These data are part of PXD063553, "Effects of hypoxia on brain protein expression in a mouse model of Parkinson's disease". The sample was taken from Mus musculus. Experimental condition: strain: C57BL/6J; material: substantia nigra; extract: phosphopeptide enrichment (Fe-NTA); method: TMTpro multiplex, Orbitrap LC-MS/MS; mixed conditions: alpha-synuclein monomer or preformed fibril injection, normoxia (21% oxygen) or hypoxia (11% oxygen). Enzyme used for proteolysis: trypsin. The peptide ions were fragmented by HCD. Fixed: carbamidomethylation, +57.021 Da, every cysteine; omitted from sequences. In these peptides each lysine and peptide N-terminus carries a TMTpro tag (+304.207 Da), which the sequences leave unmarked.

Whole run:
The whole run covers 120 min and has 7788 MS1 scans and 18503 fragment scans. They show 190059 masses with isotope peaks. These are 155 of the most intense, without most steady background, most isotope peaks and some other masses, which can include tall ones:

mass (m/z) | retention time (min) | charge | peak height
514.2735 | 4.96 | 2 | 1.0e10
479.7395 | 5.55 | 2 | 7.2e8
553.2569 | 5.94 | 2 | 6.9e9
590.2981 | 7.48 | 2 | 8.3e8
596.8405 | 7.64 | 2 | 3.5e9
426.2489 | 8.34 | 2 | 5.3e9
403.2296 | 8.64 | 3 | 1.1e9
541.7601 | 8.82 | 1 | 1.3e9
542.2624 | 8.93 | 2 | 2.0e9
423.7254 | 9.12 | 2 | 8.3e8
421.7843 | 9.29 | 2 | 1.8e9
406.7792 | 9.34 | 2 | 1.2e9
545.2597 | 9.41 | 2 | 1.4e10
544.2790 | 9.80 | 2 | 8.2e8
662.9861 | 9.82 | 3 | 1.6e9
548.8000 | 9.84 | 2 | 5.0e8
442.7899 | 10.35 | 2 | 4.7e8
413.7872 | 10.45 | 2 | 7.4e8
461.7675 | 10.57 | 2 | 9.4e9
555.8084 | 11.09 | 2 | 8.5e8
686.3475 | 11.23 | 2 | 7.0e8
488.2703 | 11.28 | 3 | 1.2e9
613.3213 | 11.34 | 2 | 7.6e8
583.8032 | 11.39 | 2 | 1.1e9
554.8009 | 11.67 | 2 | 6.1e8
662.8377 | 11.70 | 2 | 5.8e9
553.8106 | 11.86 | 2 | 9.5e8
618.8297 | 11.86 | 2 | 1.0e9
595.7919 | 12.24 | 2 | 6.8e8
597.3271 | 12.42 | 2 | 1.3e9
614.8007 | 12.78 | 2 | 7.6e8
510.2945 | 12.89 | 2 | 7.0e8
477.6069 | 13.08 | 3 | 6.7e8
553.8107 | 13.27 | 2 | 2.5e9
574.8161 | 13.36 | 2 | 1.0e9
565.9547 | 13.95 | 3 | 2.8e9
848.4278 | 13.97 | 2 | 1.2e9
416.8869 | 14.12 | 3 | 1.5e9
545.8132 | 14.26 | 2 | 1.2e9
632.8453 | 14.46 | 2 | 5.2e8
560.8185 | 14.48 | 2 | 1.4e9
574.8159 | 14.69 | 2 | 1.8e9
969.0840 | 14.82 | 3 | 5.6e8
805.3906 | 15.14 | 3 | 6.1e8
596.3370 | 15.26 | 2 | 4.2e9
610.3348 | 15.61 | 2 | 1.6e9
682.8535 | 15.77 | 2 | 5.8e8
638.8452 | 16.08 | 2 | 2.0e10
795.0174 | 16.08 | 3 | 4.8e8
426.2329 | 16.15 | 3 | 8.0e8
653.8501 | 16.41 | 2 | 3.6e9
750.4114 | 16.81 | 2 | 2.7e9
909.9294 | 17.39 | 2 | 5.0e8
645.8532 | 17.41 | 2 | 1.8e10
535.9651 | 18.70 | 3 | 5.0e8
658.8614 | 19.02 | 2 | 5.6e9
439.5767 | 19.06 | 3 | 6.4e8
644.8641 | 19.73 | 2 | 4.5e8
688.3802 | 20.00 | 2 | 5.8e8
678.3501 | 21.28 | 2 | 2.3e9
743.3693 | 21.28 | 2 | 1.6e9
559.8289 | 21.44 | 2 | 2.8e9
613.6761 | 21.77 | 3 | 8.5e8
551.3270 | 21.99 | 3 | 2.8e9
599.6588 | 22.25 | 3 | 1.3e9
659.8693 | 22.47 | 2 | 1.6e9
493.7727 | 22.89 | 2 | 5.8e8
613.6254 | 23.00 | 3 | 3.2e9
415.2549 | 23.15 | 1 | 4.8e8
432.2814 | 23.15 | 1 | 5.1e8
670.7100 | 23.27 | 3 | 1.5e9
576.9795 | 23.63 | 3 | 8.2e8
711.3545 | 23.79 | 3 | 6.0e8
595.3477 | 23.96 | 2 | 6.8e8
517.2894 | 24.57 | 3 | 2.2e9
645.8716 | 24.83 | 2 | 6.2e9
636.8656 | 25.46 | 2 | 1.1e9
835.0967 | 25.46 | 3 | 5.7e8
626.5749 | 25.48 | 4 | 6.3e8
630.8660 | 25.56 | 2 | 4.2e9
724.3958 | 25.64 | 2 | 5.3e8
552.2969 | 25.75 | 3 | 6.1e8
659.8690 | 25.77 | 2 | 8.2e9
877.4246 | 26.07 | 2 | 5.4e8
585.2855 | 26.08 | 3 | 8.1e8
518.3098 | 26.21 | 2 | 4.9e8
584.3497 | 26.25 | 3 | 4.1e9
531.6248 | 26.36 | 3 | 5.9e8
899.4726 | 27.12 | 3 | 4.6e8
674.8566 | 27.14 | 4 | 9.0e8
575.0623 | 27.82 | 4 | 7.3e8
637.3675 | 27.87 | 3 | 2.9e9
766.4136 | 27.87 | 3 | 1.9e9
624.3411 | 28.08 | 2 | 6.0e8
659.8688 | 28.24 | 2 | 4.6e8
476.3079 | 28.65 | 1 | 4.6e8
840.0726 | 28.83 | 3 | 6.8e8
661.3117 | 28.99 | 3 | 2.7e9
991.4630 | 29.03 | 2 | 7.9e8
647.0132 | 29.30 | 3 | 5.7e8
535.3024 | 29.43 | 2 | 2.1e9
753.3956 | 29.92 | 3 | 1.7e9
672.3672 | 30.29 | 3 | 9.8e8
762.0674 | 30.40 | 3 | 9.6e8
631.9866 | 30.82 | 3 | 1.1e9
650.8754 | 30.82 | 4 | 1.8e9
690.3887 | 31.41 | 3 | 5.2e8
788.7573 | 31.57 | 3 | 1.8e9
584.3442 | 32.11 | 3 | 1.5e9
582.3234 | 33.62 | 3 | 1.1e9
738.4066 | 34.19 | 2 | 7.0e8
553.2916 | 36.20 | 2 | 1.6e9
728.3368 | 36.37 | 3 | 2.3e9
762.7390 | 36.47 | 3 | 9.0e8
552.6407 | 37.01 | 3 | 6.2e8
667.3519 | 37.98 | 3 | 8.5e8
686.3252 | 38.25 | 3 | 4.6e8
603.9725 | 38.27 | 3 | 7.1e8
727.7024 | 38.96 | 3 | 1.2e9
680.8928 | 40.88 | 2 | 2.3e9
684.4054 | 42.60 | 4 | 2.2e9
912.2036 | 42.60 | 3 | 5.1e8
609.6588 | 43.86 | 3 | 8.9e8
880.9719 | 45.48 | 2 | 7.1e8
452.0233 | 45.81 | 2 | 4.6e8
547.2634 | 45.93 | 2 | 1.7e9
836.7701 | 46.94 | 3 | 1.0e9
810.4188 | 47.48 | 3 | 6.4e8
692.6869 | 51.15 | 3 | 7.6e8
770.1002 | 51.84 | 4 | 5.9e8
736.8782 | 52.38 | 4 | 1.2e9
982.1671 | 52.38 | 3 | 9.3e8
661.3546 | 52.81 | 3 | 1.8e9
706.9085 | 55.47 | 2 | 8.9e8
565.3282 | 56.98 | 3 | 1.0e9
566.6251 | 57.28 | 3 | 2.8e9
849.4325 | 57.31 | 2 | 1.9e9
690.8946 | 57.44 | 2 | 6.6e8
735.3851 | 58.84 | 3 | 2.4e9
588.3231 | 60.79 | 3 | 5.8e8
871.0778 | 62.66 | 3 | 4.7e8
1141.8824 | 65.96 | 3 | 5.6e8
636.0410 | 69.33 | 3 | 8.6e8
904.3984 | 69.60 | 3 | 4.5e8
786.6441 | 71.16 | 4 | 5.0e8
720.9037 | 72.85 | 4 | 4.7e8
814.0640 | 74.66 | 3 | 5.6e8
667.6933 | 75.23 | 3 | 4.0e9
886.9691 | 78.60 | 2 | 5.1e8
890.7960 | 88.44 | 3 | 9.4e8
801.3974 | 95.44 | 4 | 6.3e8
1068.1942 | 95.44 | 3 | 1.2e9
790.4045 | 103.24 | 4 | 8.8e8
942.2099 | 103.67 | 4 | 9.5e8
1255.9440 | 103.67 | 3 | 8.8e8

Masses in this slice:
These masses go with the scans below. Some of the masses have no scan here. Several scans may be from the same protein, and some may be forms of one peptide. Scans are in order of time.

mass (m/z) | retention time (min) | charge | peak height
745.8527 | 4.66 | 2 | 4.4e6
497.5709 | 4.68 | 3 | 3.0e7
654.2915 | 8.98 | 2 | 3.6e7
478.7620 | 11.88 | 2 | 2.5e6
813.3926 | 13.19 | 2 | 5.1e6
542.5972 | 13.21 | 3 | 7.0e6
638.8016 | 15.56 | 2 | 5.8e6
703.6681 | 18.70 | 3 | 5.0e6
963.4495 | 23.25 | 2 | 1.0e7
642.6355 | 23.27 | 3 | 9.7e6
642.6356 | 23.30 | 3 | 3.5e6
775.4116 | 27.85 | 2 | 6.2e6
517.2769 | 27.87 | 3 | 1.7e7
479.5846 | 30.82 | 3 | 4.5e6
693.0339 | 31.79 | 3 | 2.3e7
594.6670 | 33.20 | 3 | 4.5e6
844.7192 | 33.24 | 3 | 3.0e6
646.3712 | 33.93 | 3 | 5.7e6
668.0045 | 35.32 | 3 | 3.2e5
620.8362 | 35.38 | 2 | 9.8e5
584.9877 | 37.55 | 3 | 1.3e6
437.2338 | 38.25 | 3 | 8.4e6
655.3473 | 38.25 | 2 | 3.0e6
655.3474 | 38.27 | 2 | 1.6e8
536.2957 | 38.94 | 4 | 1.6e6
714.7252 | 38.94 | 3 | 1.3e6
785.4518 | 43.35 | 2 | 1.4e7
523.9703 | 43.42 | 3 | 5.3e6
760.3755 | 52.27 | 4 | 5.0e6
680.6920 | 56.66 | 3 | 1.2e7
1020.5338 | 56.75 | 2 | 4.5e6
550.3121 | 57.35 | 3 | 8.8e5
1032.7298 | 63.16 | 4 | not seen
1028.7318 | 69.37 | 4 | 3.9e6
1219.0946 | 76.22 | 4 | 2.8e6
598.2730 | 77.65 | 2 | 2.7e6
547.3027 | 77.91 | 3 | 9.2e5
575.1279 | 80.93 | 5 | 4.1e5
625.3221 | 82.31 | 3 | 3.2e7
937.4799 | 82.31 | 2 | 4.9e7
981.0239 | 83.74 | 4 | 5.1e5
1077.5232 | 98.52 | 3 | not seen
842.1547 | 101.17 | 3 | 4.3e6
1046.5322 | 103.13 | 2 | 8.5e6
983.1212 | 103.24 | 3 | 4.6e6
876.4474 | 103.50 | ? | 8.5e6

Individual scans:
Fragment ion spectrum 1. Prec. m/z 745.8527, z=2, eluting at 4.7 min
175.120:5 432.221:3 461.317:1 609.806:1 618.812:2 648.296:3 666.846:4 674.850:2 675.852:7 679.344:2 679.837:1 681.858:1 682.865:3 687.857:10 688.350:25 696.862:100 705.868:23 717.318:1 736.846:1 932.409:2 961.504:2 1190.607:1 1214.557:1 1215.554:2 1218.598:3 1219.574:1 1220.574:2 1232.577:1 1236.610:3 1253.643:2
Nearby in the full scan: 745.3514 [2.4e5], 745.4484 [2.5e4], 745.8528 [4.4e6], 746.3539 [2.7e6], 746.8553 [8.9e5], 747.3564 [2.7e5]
Interpretation: RTNS[+79.9663]SEQER
Match probability: 85%
Could also be: RT[+79.9663]NSSEQER (confidence 5%)
These differ only in where the modification sits.
Peak identities, assuming the first:
696.862	precursor-H3PO4++
175.120	y1
648.296	y5
432.221	y3
1218.598	b8-H3PO4
932.409	y8-H3PO4
961.504	b6-H3PO4
461.317	b1
717.318	y6-H3PO4
736.846	precursor-H2O++
609.806	b8-H3PO4++

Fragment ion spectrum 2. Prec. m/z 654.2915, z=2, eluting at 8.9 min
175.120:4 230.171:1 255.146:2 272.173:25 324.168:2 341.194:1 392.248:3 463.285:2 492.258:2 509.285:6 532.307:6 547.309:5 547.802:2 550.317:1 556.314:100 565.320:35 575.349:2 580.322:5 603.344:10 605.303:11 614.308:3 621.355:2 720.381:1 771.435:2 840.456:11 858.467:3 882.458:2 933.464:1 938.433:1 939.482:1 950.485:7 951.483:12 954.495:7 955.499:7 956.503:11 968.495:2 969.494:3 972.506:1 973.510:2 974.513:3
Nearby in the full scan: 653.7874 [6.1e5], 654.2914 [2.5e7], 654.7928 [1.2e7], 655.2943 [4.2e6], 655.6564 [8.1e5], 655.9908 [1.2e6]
Interpretation: SAS[+79.9663]APAS[+79.9663]PR
Match probability: 99%
Peak identities:
272.173	y2
605.303	precursor-H3PO4++
603.344	b4-H3PO4
532.307	b3-H3PO4
509.285	y5-H3PO4
580.322	y6-H3PO4
175.120	y1
392.248	b1
463.285	b2
255.146	y2-NH3
771.435	b6-H3PO4
938.433	b7-H3PO4
341.194	y3-H3PO4

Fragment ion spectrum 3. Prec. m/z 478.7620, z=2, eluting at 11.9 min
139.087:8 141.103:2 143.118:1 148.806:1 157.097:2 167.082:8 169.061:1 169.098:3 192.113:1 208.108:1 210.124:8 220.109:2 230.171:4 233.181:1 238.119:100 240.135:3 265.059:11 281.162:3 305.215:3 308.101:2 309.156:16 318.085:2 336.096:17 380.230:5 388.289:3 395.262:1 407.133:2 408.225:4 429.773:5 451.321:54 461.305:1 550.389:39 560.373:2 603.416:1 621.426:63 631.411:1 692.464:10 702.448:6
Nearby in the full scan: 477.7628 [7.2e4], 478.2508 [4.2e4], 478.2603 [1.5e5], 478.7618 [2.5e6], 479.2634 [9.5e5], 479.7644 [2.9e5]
Interpretation: unknown

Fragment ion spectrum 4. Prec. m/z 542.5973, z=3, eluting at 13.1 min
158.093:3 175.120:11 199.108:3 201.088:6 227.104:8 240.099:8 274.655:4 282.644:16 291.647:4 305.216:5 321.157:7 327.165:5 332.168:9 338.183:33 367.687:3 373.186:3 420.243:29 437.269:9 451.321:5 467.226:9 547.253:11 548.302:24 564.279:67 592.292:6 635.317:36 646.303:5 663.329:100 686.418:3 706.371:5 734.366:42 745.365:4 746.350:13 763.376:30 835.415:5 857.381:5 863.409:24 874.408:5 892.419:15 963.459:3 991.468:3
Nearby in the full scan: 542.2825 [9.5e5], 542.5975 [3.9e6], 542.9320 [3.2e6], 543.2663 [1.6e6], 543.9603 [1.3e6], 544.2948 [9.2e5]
Interpretation: DQDAEQAPEYR
Match probability: 99%
Peak identities:
663.329	b3
564.279	y4
734.366	b4
635.317	y5
338.183	y2
763.376	y6
420.243	b1
548.302	b2
863.409	b5
282.644	y4++
892.419	y7
746.350	y6-NH3
547.253	y4-NH3
175.120	y1
467.226	y3
227.104	int PE
321.157	y2-NH3
201.088	int AE
874.408	y7-H2O
835.415	a5
706.371	a4
305.216	cleaved tag
646.303	b3-NH3
745.365	y6-H2O
199.108	int PE-CO
991.468	b6
158.093	y1-NH3
963.459	y8
373.186	y6-H2O++

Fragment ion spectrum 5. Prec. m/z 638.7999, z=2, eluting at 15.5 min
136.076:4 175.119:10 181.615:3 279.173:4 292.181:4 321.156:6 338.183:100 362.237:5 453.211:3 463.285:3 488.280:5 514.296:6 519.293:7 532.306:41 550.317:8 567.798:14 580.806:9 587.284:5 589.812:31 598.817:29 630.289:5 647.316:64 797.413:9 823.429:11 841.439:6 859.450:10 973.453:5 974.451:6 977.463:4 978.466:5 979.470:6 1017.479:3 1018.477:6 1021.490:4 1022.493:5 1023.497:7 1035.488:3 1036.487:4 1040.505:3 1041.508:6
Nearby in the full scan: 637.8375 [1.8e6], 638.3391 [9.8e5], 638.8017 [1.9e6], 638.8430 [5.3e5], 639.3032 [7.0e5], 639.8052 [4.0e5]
Interpretation: GTS[+79.9663]PPDYR
Match probability: 99%
Peak identities:
338.183	y2
647.316	y5
532.306	b3-H3PO4
589.812	precursor-H3PO4++
175.119	y1
321.156	y2-NH3
841.439	b6-H3PO4
630.289	b3
362.237	b1
136.076	Imm-Y
463.285	b2
453.211	y3

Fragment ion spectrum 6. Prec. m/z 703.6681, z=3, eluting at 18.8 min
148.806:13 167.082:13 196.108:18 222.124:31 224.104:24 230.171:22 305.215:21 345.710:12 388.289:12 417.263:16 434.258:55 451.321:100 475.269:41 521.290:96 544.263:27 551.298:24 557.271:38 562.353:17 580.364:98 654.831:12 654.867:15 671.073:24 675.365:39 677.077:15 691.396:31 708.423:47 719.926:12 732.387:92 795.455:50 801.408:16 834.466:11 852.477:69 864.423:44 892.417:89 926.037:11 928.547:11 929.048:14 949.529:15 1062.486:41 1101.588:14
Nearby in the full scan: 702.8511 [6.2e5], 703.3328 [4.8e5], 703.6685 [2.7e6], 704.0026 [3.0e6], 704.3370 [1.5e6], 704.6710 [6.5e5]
Interpretation: ESPGGCTS[+79.9663]PGSQEK
Match probability: 90%
Could also be: ESPGGCT[+79.9663]SPGSQEK (confidence 5%)
These differ only in where the modification sits.
Peak identities, assuming the first:
451.321	y1
580.364	y2
521.290	b2
732.387	b5
892.417	b6
852.477	y5
434.258	b1
795.455	y4
708.423	y3
864.423	a6
475.269	y6++
1062.486	b8-H3PO4
675.365	b4
691.396	y3-NH3
305.215	cleaved tag
562.353	y2-H2O
949.529	y6
345.710	y3-H2O++
834.466	y5-H2O

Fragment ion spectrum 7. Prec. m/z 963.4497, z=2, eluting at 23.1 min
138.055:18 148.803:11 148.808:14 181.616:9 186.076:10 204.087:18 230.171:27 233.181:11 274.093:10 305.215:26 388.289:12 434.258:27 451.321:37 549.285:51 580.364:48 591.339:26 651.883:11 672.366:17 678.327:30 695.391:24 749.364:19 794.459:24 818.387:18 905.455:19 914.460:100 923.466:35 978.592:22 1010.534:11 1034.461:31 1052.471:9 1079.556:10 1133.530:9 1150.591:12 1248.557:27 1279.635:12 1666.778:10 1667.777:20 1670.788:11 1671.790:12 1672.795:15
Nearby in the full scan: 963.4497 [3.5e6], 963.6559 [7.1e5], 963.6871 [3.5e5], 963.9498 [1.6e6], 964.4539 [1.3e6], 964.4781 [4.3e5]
Interpretation: EDEAS[+79.9663]TDVDEK
Match probability: 98%
Peak identities:
914.460	precursor-H3PO4++
549.285	b2
580.364	y2
451.321	y1
1034.461	b7-H3PO4
678.327	b3
434.258	b1
305.215	cleaved tag
794.459	y4
695.391	y3
749.364	b4
818.387	b5-H3PO4
1279.635	y9-H3PO4
1150.591	y8-H3PO4
1010.534	y6
1079.556	y7-H3PO4
1133.530	b8-H3PO4

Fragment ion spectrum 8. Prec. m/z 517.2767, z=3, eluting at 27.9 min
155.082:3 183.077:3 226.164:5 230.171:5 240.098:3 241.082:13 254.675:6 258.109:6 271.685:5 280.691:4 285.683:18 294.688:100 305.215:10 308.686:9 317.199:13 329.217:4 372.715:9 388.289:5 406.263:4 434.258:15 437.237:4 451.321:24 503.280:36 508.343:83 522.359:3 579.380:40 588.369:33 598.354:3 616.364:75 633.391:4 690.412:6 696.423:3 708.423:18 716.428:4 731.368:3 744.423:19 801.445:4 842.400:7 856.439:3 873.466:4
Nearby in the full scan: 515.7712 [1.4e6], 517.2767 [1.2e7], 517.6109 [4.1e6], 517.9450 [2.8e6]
Interpretation: ES[+79.9663]LQEAGK
Match probability: 99%
Peak identities:
508.343	y2
616.364	b3-H3PO4
579.380	y3
503.280	b2-H3PO4
451.321	y1
744.423	b4-H3PO4
708.423	y4
434.258	b1
305.215	cleaved tag
842.400	b4
254.675	y2++
690.412	y4-H2O
258.109	int QE
226.164	y1++
873.466	b5-H3PO4
406.263	a1
240.098	int QE-H2O

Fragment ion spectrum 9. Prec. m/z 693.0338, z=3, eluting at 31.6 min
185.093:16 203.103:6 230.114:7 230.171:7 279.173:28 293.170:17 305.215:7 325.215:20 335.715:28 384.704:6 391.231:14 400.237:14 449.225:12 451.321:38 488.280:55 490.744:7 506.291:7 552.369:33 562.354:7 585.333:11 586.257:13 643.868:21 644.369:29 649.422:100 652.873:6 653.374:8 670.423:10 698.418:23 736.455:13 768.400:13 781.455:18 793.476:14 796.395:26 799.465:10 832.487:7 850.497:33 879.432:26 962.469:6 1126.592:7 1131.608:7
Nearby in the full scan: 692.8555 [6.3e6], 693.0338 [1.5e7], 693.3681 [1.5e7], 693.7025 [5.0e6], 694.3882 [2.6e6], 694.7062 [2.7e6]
Interpretation: GGS[+79.9663]PLTTTQGGSPTK
Match probability: 99%
Peak identities:
649.422	y3
488.280	b3-H3PO4
451.321	y1
552.369	y2
850.497	y6
796.395	b5
879.432	b6-H2O
698.418	b5-H3PO4
325.215	y3++
185.093	int SP
793.476	y5
586.257	b3
768.400	a5
736.455	y4
585.333	b4-H3PO4
799.465	b6-H3PO4
230.114	int TQ
305.215	cleaved tag
832.487	y6-H2O
203.103	int TT

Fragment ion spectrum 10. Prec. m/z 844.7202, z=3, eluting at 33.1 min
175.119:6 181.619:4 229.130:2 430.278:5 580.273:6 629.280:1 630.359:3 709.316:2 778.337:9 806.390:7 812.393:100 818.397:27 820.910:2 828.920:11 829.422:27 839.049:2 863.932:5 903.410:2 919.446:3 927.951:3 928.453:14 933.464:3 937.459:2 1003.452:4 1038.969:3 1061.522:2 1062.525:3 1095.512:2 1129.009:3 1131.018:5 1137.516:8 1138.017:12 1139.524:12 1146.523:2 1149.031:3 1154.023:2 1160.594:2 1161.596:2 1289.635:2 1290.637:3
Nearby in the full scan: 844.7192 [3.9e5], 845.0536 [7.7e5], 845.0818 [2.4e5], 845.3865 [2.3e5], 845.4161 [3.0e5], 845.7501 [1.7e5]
Interpretation: CDES[+79.9663]PNREVQSSEAEALAR
Match probability: 99%
Peak identities:
828.920	y15++
778.337	b4-H3PO4
175.119	y1
580.273	b2
430.278	y4
933.464	y9
630.359	y6
927.951	y17-H3PO4++
1062.525	y10 isotope
1061.522	y10
709.316	b3
1289.635	y12
229.130	y2-NH3
839.049	precursor-NH3+++
903.410	y16-H2O++
1160.594	y11

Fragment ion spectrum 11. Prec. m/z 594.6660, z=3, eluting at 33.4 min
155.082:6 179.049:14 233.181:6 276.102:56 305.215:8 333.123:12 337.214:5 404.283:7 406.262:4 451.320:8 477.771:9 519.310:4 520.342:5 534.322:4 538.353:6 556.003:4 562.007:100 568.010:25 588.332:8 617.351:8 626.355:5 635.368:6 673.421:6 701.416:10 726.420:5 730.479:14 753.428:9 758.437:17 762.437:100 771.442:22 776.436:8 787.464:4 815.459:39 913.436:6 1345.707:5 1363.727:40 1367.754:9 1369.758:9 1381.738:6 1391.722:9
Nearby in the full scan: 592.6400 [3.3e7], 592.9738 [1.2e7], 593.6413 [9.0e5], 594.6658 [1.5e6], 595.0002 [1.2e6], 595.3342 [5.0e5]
Interpretation: TQTYRPLS[+79.9663]K
Match probability: 95%
Peak identities:
562.007	precursor-H3PO4+++
730.479	y4-H3PO4
477.771	b5++
451.320	y1
305.215	cleaved tag
635.368	b3
520.342	y2-H3PO4
534.322	b2
406.262	b1

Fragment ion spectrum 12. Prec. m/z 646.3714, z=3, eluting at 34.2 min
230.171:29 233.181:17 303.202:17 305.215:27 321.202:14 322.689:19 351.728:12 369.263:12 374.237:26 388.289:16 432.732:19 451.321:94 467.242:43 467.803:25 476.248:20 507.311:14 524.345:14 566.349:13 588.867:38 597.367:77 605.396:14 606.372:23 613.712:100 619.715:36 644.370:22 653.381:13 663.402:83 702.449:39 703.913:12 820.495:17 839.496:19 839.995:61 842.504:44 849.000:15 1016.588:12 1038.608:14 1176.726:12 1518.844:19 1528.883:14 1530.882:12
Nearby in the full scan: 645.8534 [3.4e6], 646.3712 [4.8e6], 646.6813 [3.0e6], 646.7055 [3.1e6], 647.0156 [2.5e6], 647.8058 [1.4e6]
Interpretation: KQS[+79.9663]LEPDK
Match probability: 99%
Peak identities:
613.712	precursor-H3PO4+++
451.321	y1
663.402	y3
588.867	b5-H3PO4++
305.215	cleaved tag
467.803	b3-H3PO4++
524.345	b4-H3PO4++
566.349	y2
369.263	b1++
1176.726	b5-H3PO4

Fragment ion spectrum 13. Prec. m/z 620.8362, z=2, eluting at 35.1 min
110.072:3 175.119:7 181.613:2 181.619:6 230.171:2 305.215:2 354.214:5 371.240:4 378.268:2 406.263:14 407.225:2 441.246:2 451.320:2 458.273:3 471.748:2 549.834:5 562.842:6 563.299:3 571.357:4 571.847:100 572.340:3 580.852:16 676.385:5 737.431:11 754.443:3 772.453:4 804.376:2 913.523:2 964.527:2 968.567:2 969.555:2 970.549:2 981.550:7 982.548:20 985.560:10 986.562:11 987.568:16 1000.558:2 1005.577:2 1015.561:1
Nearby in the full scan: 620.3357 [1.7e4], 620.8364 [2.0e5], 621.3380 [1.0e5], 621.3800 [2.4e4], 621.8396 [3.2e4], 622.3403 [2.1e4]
Interpretation: TPS[+79.9663]ISPVR
Match probability: 98%
Peak identities:
571.847	precursor-H3PO4++
406.263	b1
737.431	y7-H3PO4
175.119	y1
354.214	y3-NH3
772.453	b5-H3PO4
371.240	y3
571.357	y5
458.273	y4
572.340	b3-H3PO4
378.268	a1
305.215	cleaved tag
441.246	y4-NH3
968.567	b7-H3PO4

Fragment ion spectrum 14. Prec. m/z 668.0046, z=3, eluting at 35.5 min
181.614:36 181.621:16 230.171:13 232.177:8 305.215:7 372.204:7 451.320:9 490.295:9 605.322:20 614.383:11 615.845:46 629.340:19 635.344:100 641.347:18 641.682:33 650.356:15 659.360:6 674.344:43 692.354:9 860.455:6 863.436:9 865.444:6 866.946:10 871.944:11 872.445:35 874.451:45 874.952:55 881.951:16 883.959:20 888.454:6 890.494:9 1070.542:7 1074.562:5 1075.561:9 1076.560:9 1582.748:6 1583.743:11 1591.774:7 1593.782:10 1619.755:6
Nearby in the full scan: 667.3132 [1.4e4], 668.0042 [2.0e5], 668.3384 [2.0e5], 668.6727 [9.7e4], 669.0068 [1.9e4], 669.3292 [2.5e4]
Interpretation: GQDS[+79.9663]PSREFYK
Match probability: 95%
Peak identities:
635.344	precursor-H3PO4+++
615.845	y7++
674.344	b4-H3PO4
605.322	b3
650.356	y8-H3PO4++
614.383	y2
490.295	b2
890.494	y4
451.320	y1
305.215	cleaved tag

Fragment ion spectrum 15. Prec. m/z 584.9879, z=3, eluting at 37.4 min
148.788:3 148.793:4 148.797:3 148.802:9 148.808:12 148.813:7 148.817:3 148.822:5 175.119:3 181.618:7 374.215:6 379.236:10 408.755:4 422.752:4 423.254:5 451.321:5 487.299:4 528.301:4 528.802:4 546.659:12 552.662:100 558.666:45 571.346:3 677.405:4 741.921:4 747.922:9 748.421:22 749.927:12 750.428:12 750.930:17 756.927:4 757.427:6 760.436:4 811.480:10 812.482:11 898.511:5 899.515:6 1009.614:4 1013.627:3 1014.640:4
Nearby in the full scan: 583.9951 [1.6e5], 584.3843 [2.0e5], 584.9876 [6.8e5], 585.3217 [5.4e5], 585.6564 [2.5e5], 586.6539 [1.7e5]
Interpretation: RVQS[+79.9663]SPNLLAAGR
Match probability: 90%
Peak identities:
379.236	b4-H3PO4++
811.480	y8
374.215	y4
898.511	y9
528.802	b7-H3PO4++ isotope
487.299	y5
422.752	b5-H3PO4++
528.301	b7-H3PO4++
175.119	y1

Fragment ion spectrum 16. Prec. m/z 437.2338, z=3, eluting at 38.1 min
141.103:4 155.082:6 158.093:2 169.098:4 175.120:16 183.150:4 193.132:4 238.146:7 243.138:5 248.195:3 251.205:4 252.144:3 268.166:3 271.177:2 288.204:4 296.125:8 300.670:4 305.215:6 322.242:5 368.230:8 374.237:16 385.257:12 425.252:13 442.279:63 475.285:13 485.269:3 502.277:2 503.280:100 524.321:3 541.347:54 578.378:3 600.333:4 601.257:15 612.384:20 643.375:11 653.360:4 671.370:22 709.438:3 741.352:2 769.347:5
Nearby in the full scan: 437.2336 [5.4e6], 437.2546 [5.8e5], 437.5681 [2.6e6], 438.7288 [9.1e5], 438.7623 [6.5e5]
Interpretation: S[+79.9663]EPAVGPLR
Match probability: 99%
Peak identities:
503.280	b2-H3PO4
442.279	y4
541.347	y5
671.370	b4-H3PO4
612.384	y6
175.120	y1
601.257	b2
425.252	y4-NH3
385.257	y3
368.230	y3-NH3
155.082	int GP
305.215	cleaved tag
769.347	b4
141.103	int PA-CO
193.132	y3++
288.204	y2
169.098	int PA
600.333	b3-H3PO4
709.438	y7
524.321	y5-NH3
268.166	int PAV
271.177	y5++
741.352	a4
158.093	y1-NH3

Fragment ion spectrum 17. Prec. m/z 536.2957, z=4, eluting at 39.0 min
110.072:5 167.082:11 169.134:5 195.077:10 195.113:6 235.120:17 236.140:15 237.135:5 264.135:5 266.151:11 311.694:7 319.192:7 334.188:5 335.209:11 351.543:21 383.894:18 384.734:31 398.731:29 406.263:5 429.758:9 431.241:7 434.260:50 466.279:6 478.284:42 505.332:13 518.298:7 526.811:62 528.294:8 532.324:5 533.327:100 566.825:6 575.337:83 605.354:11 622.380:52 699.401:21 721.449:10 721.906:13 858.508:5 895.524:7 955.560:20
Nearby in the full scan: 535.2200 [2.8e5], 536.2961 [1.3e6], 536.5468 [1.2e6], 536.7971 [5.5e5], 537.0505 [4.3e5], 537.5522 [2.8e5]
Interpretation: EVPS[+79.9663]PVPPPHVPPRPR
Match probability: 99%
Peak identities:
533.327	b2
575.337	y10++
526.811	y9++
622.380	y5
434.260	b1
478.284	y8++
699.401	b4-H3PO4
351.543	y9+++
955.560	y8
383.894	y10+++
235.120	int PH
505.332	a2
605.354	y5-NH3
721.449	y6
429.758	y7++
528.294	int PPPHV
311.694	y5++
431.241	int PPHV
895.524	b6-H3PO4
319.192	y8+++
518.298	y9-NH3++
566.825	y10-NH3++
195.113	int PP
110.072	Imm-H
334.188	int PHV
858.508	y7
406.263	a1
237.135	int HV

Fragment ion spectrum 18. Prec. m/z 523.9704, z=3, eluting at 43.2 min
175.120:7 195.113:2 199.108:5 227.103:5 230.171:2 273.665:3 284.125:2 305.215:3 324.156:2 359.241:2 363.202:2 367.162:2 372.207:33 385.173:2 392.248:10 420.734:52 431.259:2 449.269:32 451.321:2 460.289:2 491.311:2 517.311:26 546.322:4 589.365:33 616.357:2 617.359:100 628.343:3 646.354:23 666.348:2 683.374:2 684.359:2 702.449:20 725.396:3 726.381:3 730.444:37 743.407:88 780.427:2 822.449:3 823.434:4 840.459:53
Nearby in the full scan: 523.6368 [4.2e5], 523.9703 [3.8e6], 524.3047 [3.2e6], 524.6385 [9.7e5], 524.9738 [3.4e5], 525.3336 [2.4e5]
Interpretation: SGPALPPEGTLAR
Match probability: 99%
Peak identities:
617.359	b4
743.407	y7
840.459	y8
420.734	y8++
730.444	b5
589.365	a4
372.207	y7++
449.269	b2
517.311	y5
646.354	y6
702.449	a5
392.248	b1
175.120	y1
199.108	int PE-CO
227.103	int PE
823.434	y8-NH3
546.322	b3
725.396	y7-H2O
726.381	y7-NH3
822.449	y8-H2O
628.343	y6-H2O
305.215	cleaved tag
363.202	y7-H2O++
431.259	b2-H2O
385.173	int PEGT
195.113	int PP
324.156	int PPE
460.289	y4
284.125	int PEG
359.241	y3

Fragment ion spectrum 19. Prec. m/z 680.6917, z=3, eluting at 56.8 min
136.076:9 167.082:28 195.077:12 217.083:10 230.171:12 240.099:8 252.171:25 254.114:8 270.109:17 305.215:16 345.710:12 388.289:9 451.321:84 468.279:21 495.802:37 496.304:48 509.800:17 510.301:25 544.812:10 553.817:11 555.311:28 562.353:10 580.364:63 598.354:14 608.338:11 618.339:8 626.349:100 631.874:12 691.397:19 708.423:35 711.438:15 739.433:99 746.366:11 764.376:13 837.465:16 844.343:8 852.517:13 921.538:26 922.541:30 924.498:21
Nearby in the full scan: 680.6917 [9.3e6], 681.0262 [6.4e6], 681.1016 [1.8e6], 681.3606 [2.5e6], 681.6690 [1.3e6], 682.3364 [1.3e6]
Interpretation: YSALLS[+79.9663]PSEQEK
Match probability: 99%
Peak identities:
626.349	b3
739.433	b4
451.321	y1
580.364	y2
708.423	y3
922.541	b6-H3PO4 isotope
555.311	b2
921.538	b6-H3PO4
924.498	y5
468.279	b1
691.397	y3-NH3
305.215	cleaved tag
837.465	y4
711.438	a4
598.354	a3
852.517	b5
345.710	y3-H2O++
608.338	b3-H2O
562.353	y2-H2O
217.083	int SE
136.076	Imm-Y

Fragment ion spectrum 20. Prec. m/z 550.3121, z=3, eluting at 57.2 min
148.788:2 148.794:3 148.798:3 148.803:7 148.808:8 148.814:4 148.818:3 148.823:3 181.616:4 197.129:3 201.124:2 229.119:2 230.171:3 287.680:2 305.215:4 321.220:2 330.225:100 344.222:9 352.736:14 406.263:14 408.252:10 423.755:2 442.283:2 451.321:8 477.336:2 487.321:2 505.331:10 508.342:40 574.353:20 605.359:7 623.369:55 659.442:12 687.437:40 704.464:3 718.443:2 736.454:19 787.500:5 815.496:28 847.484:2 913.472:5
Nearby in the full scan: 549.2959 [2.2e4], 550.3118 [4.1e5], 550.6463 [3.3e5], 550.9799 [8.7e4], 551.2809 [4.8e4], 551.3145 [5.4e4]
Interpretation: TVS[+79.9663]LQIDGK
Match probability: 99%
Peak identities:
623.369	y3
687.437	b4-H3PO4
508.342	y2
815.496	b5-H3PO4
574.353	b3-H3PO4
736.454	y4
406.263	b1
505.331	b2
451.321	y1
605.359	y3-H2O
913.472	b5
305.215	cleaved tag
229.119	int ID
423.755	y5-H2O++
487.321	b2-H2O
477.336	a2
847.484	y5-NH3
718.443	y4-H2O
201.124	int ID-CO

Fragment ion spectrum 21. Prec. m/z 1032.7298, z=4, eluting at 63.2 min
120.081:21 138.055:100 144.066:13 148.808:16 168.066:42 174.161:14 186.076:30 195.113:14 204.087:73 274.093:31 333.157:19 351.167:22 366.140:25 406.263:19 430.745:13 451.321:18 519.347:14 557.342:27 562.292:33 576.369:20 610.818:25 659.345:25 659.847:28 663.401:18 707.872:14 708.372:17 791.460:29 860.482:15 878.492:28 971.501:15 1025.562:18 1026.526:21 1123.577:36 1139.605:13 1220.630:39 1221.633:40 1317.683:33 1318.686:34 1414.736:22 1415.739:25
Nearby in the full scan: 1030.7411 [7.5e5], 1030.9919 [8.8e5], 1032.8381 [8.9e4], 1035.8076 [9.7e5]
Interpretation: TLGSQSFNTSDSTM[+15.9949]LT[+79.9663]PPSS[+79.9663]PPPPPPPNEEPATLR
Match probability: 15%
Could also be: TLGSQSFNTS[+79.9663]DSTM[+15.9949]LTPPSS[+79.9663]PPPPPPPNEEPATLR (confidence 15%); TLGSQSFNTSDS[+79.9663]TM[+15.9949]LTPPSS[+79.9663]PPPPPPPNEEPATLR (confidence 10%); TLGSQSFNTSDSTM[+15.9949]LTPPS[+79.9663]S[+79.9663]PPPPPPPNEEPATLR (confidence 10%)
These differ only in where the modification sits.
Peak identities, assuming the first:
1221.633	y11 isotope
1220.630	y11
1123.577	y10
1318.686	y12 isotope
562.292	y10++
1317.683	y12
791.460	b5
659.847	y12++ isotope
878.492	b6
557.342	y5
610.818	y11++
1415.739	y13 isotope
659.345	y12++
1414.736	y13
1026.526	y9
120.081	Imm-F
576.369	b3
406.263	b1
663.401	b4
1025.562	b7
708.372	y13++ isotope
860.482	b6-H2O
195.113	int PP
519.347	b2
707.872	y13++
1139.605	b8

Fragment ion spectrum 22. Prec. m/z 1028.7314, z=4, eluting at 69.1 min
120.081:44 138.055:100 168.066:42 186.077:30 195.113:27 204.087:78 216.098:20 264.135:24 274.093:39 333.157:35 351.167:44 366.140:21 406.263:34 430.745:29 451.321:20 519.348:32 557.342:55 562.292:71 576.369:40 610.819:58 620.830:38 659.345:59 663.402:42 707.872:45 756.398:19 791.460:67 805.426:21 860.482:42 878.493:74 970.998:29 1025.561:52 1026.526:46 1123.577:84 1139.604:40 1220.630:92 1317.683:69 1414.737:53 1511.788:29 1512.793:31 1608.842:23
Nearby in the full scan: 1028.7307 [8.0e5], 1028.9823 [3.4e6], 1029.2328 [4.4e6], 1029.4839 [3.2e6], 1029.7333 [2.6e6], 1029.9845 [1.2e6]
Interpretation: TLGSQSFNTSDSTMLT[+79.9663]PPSS[+79.9663]PPPPPPPNEEPATLR
Match probability: 15%
Could also be: TLGSQSFNTSDS[+79.9663]TMLTPPSS[+79.9663]PPPPPPPNEEPATLR (confidence 10%); TLGSQSFNTS[+79.9663]DSTMLTPPSS[+79.9663]PPPPPPPNEEPATLR (confidence 10%); TLGSQSFNTSDSTMLTPPS[+79.9663]S[+79.9663]PPPPPPPNEEPATLR (confidence 10%)
These differ only in where the modification sits.
Peak identities, assuming the first:
1220.630	y11
1123.577	y10
878.493	b6
562.292	y10++
1317.683	y12
791.460	b5
659.345	y12++
610.819	y11++
557.342	y5
1414.737	y13
1025.561	b7
1026.526	y9
707.872	y13++
120.081	Imm-F
663.402	b4
860.482	b6-H2O
1139.604	b8
576.369	b3
406.263	b1
519.348	b2
1512.793	y14 isotope
1511.788	y14
195.113	int PP
1608.842	y15
216.098	int SQ
756.398	y14++

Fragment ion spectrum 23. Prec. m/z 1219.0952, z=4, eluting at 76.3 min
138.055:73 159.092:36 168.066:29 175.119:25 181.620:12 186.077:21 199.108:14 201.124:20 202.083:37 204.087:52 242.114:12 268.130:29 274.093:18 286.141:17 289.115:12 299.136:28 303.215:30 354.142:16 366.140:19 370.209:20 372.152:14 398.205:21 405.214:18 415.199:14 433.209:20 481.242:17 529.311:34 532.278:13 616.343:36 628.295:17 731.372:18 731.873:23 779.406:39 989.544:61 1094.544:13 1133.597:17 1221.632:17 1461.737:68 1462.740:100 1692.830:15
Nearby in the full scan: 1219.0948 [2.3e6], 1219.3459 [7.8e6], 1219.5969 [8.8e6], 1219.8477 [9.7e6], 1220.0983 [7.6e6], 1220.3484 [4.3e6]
Interpretation: no peptide assigned

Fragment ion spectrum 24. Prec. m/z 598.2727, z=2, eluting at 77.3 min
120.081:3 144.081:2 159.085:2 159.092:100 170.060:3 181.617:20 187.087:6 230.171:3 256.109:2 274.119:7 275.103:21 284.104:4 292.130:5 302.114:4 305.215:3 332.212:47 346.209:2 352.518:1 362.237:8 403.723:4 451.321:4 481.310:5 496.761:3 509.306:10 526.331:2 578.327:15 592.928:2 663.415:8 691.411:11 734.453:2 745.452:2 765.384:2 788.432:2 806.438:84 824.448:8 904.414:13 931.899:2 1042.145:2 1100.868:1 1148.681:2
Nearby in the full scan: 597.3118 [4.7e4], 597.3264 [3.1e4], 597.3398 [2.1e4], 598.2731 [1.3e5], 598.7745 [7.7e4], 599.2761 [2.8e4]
Interpretation: GFS[+79.9663]LDWS
Match probability: 99%
Peak identities:
159.092	Imm-W
806.438	b5-H3PO4
578.327	b3-H3PO4
904.414	b5
691.411	b4-H3PO4
509.306	b2
362.237	b1
274.119	y2-H2O
481.310	a2
292.130	y2
302.114	int DW
120.081	Imm-F
305.215	cleaved tag

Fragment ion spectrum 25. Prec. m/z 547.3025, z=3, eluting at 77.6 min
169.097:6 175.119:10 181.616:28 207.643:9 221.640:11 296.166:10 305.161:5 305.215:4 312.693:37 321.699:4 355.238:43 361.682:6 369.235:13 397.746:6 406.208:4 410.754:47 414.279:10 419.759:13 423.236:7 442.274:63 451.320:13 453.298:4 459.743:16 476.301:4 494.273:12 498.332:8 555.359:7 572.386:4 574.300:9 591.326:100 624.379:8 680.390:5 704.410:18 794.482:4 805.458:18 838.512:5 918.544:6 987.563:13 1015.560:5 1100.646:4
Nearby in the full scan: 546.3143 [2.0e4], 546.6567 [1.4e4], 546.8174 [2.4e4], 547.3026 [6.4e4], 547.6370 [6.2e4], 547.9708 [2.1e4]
Interpretation: HIS[+79.9663]LTLPATFR
Match probability: 99%
Peak identities:
591.326	y5
442.274	b1
312.693	b3-H3PO4++
805.458	y7
704.410	y6
459.743	b5-H2O++
419.759	b5-H3PO4++
369.235	b4-H3PO4++
987.563	y9-H3PO4
494.273	y4
221.640	b1++
175.119	y1
296.166	y5++
414.279	a1
574.300	y5-NH3
624.379	b3-H3PO4
555.359	b2
423.236	y3
918.544	y8
169.097	int PA
361.682	b3++
305.161	y2-NH3
838.512	b5-H3PO4
406.208	y3-NH3
305.215	cleaved tag
1100.646	y10-H3PO4
476.301	b6-H3PO4++

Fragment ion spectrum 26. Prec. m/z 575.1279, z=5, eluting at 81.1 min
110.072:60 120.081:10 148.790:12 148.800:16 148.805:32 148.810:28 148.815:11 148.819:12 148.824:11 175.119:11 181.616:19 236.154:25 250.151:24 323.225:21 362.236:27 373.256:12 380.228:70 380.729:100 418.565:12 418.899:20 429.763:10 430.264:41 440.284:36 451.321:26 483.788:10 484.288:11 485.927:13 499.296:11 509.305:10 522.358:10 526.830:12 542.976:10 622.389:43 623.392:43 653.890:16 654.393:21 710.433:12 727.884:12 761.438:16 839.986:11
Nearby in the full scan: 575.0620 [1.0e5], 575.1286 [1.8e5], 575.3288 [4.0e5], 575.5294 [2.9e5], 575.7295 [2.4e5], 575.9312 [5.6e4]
Interpretation: no confident match

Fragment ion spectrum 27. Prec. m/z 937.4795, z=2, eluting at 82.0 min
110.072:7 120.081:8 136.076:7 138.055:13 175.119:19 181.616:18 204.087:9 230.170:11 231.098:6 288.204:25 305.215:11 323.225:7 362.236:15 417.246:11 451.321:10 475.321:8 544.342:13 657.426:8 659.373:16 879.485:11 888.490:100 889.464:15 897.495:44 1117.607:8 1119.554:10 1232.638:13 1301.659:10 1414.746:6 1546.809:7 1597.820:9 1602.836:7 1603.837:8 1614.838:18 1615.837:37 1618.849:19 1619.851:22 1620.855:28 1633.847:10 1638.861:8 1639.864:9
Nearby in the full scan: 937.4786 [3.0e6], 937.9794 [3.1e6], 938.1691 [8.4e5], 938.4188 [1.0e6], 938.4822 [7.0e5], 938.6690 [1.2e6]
Interpretation: GLS[+79.9663]LTETELEELR
Match probability: 99%
Peak identities:
888.490	precursor-H3PO4++
288.204	y2
175.119	y1
659.373	y5
362.236	b1
889.464	y7
544.342	b3-H3PO4
1232.638	y10
305.215	cleaved tag
417.246	y3
1119.554	y9
1301.659	y11-H3PO4
475.321	b2
1117.607	b8-H3PO4
657.426	b4-H3PO4
231.098	int TE
1414.746	y12-H3PO4

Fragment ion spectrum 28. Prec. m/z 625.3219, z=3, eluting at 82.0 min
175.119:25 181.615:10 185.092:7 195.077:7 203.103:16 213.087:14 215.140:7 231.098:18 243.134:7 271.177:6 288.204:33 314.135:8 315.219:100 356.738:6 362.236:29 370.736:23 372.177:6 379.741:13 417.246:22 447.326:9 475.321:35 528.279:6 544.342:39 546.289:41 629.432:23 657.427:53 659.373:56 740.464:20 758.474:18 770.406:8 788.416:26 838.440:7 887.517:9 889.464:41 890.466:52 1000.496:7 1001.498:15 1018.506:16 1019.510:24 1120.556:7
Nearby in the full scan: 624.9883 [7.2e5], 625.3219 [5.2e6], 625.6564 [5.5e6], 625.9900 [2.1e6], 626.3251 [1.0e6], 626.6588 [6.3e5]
The same neutral mass as scan 27, at another charge and at about the same time. Recurring here: that scan's b1, b2, y1, y2, y3, y5 and y7.
Interpretation: GLS[+79.9663]LTETELEELR
Match probability: 99%
Peak identities:
659.373	y5
657.427	b4-H3PO4
546.289	y4
889.464	y7
544.342	b3-H3PO4
475.321	b2
288.204	y2
362.236	b1
788.416	y6
175.119	y1
417.246	y3
231.098	int TE
758.474	b5-H3PO4
1018.506	y8
203.103	int TE-CO
213.087	int TE-H2O
447.326	a2
887.517	b6-H3PO4
770.406	y6-H2O
838.440	b5-H2O
243.134	int EL
1000.496	y8-H2O
215.140	int LT
372.177	int ELE
271.177	y2-NH3
528.279	y4-H2O

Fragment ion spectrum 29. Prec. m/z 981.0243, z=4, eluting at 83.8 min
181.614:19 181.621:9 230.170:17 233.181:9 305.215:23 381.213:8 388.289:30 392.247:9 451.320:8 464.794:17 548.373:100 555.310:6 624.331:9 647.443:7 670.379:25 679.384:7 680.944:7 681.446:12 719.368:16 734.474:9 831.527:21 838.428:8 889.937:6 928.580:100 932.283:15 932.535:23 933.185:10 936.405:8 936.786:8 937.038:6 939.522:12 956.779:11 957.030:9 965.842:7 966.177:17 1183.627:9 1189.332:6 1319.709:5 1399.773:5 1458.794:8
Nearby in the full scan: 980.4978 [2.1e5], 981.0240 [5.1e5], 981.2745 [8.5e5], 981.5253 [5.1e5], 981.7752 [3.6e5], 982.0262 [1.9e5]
Interpretation: SYS[+79.9663]VDKS[+79.9663]PQDEGLCLLKPPSVPK
Match probability: 99%
Peak identities:
928.580	y6
548.373	y2
305.215	cleaved tag
831.527	y5
464.794	y6++
719.368	b7-H3PO4++
392.247	b1
734.474	y4
624.331	b3-H3PO4
838.428	b5-H3PO4
451.320	y1
936.405	b5
381.213	int PPSV
647.443	y3
680.944	y7++
555.310	b2

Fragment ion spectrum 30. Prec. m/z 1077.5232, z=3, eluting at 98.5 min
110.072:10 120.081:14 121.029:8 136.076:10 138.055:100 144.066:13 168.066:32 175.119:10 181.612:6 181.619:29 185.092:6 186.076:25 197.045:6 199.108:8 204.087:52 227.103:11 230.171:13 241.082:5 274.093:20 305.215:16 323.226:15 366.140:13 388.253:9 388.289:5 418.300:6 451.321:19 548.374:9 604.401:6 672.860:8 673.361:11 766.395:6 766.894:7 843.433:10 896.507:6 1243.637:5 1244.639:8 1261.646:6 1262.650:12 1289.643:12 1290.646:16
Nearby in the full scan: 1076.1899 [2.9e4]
Interpretation: VSIYQS[+79.9663]SIDRSLERPSSSASMAGDFR
Match probability: 10%
Could also be: VSIY[+79.9663]QSSIDRSLERPSSSASMAGDFR (confidence 10%); VSIYQSSIDRSLERPSSS[+79.9663]ASMAGDFR (confidence 5%); VSIYQSSIDRSLERPSSSAS[+79.9663]MAGDFR (confidence 5%)
These differ only in where the modification sits.
Peak identities, assuming the first:
305.215	cleaved tag
120.081	Imm-F
1262.650	b8
175.119	y1
136.076	Imm-Y
1244.639	b8-H2O
604.401	b3

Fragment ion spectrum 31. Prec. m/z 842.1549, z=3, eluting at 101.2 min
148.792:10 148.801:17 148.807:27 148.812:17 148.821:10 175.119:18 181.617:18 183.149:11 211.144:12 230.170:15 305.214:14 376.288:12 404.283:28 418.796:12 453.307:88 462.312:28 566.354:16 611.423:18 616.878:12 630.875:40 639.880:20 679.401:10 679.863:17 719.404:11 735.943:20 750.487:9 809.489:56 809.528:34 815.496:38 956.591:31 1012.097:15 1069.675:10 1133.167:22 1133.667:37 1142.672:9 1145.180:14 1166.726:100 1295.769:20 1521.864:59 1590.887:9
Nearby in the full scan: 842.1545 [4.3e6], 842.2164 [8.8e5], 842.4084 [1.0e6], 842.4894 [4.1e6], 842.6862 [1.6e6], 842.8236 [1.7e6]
Interpretation: VKS[+79.9663]PEEPLFPTPLLLR
Match probability: 99%
Peak identities:
1166.726	y10
453.307	b3-H3PO4++
1521.864	y13
809.489	precursor-H3PO4+++
630.875	b6-H3PO4++
809.528	y7
956.591	y8
404.283	b1
735.943	b8-H3PO4++
1295.769	y11
639.880	y11-NH3++
175.119	y1
611.423	y5
679.863	b6++
566.354	b5-H3PO4++
1012.097	y15-H3PO4++
305.214	cleaved tag
418.796	b2++
211.144	int PL
376.288	a1
183.149	int PL-CO
679.401	b7-H3PO4++
1069.675	y9
1590.887	y14-H3PO4

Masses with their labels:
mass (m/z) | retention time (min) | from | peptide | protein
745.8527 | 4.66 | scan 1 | RTNS[+79.9663]SEQER (site uncertain) | Wdr37
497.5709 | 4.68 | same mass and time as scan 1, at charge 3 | RTNS[+79.9663]SEQER (site uncertain) | Wdr37
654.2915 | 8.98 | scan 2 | SAS[+79.9663]APAS[+79.9663]PR | Ctnnd2
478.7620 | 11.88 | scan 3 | no label | -
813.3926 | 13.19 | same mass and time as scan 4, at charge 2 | DQDAEQAPEYR | Mog
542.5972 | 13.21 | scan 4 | DQDAEQAPEYR | Mog
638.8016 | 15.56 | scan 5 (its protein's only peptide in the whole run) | GTS[+79.9663]PPDYR | Tbc1d9b (rests on one peptide)
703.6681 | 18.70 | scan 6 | ESPGGCTS[+79.9663]PGSQEK (site uncertain) | Map9
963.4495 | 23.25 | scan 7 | EDEAS[+79.9663]TDVDEK | Slc16a1
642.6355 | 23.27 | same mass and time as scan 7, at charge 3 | EDEAS[+79.9663]TDVDEK | Slc16a1
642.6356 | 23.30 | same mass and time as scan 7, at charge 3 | EDEAS[+79.9663]TDVDEK | Slc16a1
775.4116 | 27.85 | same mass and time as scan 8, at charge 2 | ES[+79.9663]LQEAGK | Slc16a1
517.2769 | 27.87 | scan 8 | ES[+79.9663]LQEAGK | Slc16a1
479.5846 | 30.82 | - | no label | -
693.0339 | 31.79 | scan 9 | GGS[+79.9663]PLTTTQGGSPTK | Ctnnd2
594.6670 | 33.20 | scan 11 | TQTYRPLS[+79.9663]K | Sorbs2 (or a close relative)
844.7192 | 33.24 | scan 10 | CDES[+79.9663]PNREVQSSEAEALAR | Diras2
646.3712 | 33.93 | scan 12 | KQS[+79.9663]LEPDK | Map9
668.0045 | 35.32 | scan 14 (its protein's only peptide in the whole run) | GQDS[+79.9663]PSREFYK | Pcdhgc5 (rests on one peptide)
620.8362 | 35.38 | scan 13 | TPS[+79.9663]ISPVR | Ctnnd2
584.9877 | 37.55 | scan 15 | RVQS[+79.9663]SPNLLAAGR | Sorbs2 (or a close relative)
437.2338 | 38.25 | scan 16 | S[+79.9663]EPAVGPLR | Sorbs2 (or a close relative)
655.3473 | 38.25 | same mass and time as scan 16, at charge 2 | S[+79.9663]EPAVGPLR | Sorbs2 (or a close relative)
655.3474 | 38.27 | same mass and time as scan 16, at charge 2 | S[+79.9663]EPAVGPLR | Sorbs2 (or a close relative)
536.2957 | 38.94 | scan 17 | EVPS[+79.9663]PVPPPHVPPRPR | Sorbs2 (or a close relative)
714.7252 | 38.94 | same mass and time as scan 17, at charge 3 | EVPS[+79.9663]PVPPPHVPPRPR | Sorbs2 (or a close relative)
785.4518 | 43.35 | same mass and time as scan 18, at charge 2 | SGPALPPEGTLAR | Ctnnd2
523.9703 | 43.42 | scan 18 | SGPALPPEGTLAR | Ctnnd2
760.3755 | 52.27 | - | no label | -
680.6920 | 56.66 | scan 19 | YSALLS[+79.9663]PSEQEK | Acap2
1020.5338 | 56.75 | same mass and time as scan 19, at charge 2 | YSALLS[+79.9663]PSEQEK | Acap2
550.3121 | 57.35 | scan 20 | TVS[+79.9663]LQIDGK | Diras2
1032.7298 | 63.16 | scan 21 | TLGSQSFNTSDSTM[+15.9949]LT[+79.9663]PPSS[+79.9663]PPPPPPPNEEPATLR (only a guess) | Mical3, if the peptide is right
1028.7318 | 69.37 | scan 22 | TLGSQSFNTSDSTMLT[+79.9663]PPSS[+79.9663]PPPPPPPNEEPATLR (only a guess) | Mical3, if the peptide is right
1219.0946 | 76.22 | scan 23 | no label | -
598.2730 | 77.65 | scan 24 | GFS[+79.9663]LDWS | Mical3
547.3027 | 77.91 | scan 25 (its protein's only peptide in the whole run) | HIS[+79.9663]LTLPATFR | Mvb12b (rests on one peptide)
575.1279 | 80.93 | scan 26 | no label | -
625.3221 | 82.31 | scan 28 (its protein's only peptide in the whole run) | GLS[+79.9663]LTETELEELR | Ccdc136 (rests on one peptide)
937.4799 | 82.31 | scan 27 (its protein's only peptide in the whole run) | GLS[+79.9663]LTETELEELR | Ccdc136 (rests on one peptide)
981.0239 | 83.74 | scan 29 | SYS[+79.9663]VDKS[+79.9663]PQDEGLCLLKPPSVPK | Mical3
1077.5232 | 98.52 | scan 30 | VSIYQS[+79.9663]SIDRSLERPSSSASMAGDFR (only a guess) | Sorbs2 (or a close relative), if the peptide is right
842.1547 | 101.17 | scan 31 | VKS[+79.9663]PEEPLFPTPLLLR | Mical3
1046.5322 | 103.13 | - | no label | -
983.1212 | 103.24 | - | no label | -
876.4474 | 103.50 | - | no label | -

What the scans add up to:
- Scans 2, 9, 13 and 18: 4 peptides of Catenin delta-2 (Ctnnd2, O35927). These scans cover residues 262-276, 516-528, 1078-1085 and 1092-1100 of its 1247 residues.
- Scans 6 and 12: 2 peptides of Microtubule-associated protein 9 (Map9, Q3TRR0). These scans cover residues 250-263 and 412-419 of its 646 residues.
- Scans 7 and 8: 2 peptides of Monocarboxylate transporter 1 (Slc16a1, P53986). These scans cover residues 212-219 and 457-467 of its 493 residues.
- Scans 10 and 20: 2 peptides of GTP-binding protein Di-Ras2 (Diras2, Q5PR73). These scans cover residues 123-141 and 173-181 of its 199 residues.
- Scans 11, 15, 16 and 17: 4 peptides of Isoform 5 of Sorbin and SH3 domain-containing protein 2 (Sorbs2, Q3UTJ2-5). These scans cover residues 24-36, 220-228, 240-255 and 403-411 of its 707 residues. Each could also come from a close relative. Scan 30 may belong here too.
- Scans 24, 29 and 31: 3 peptides of [F-actin]-monooxygenase MICAL3 (Mical3, Q8CJ19). These scans cover residues 1185-1200, 1363-1385 and 1987-1993 of its 1993 residues. Scans 21 and 22 may belong here too.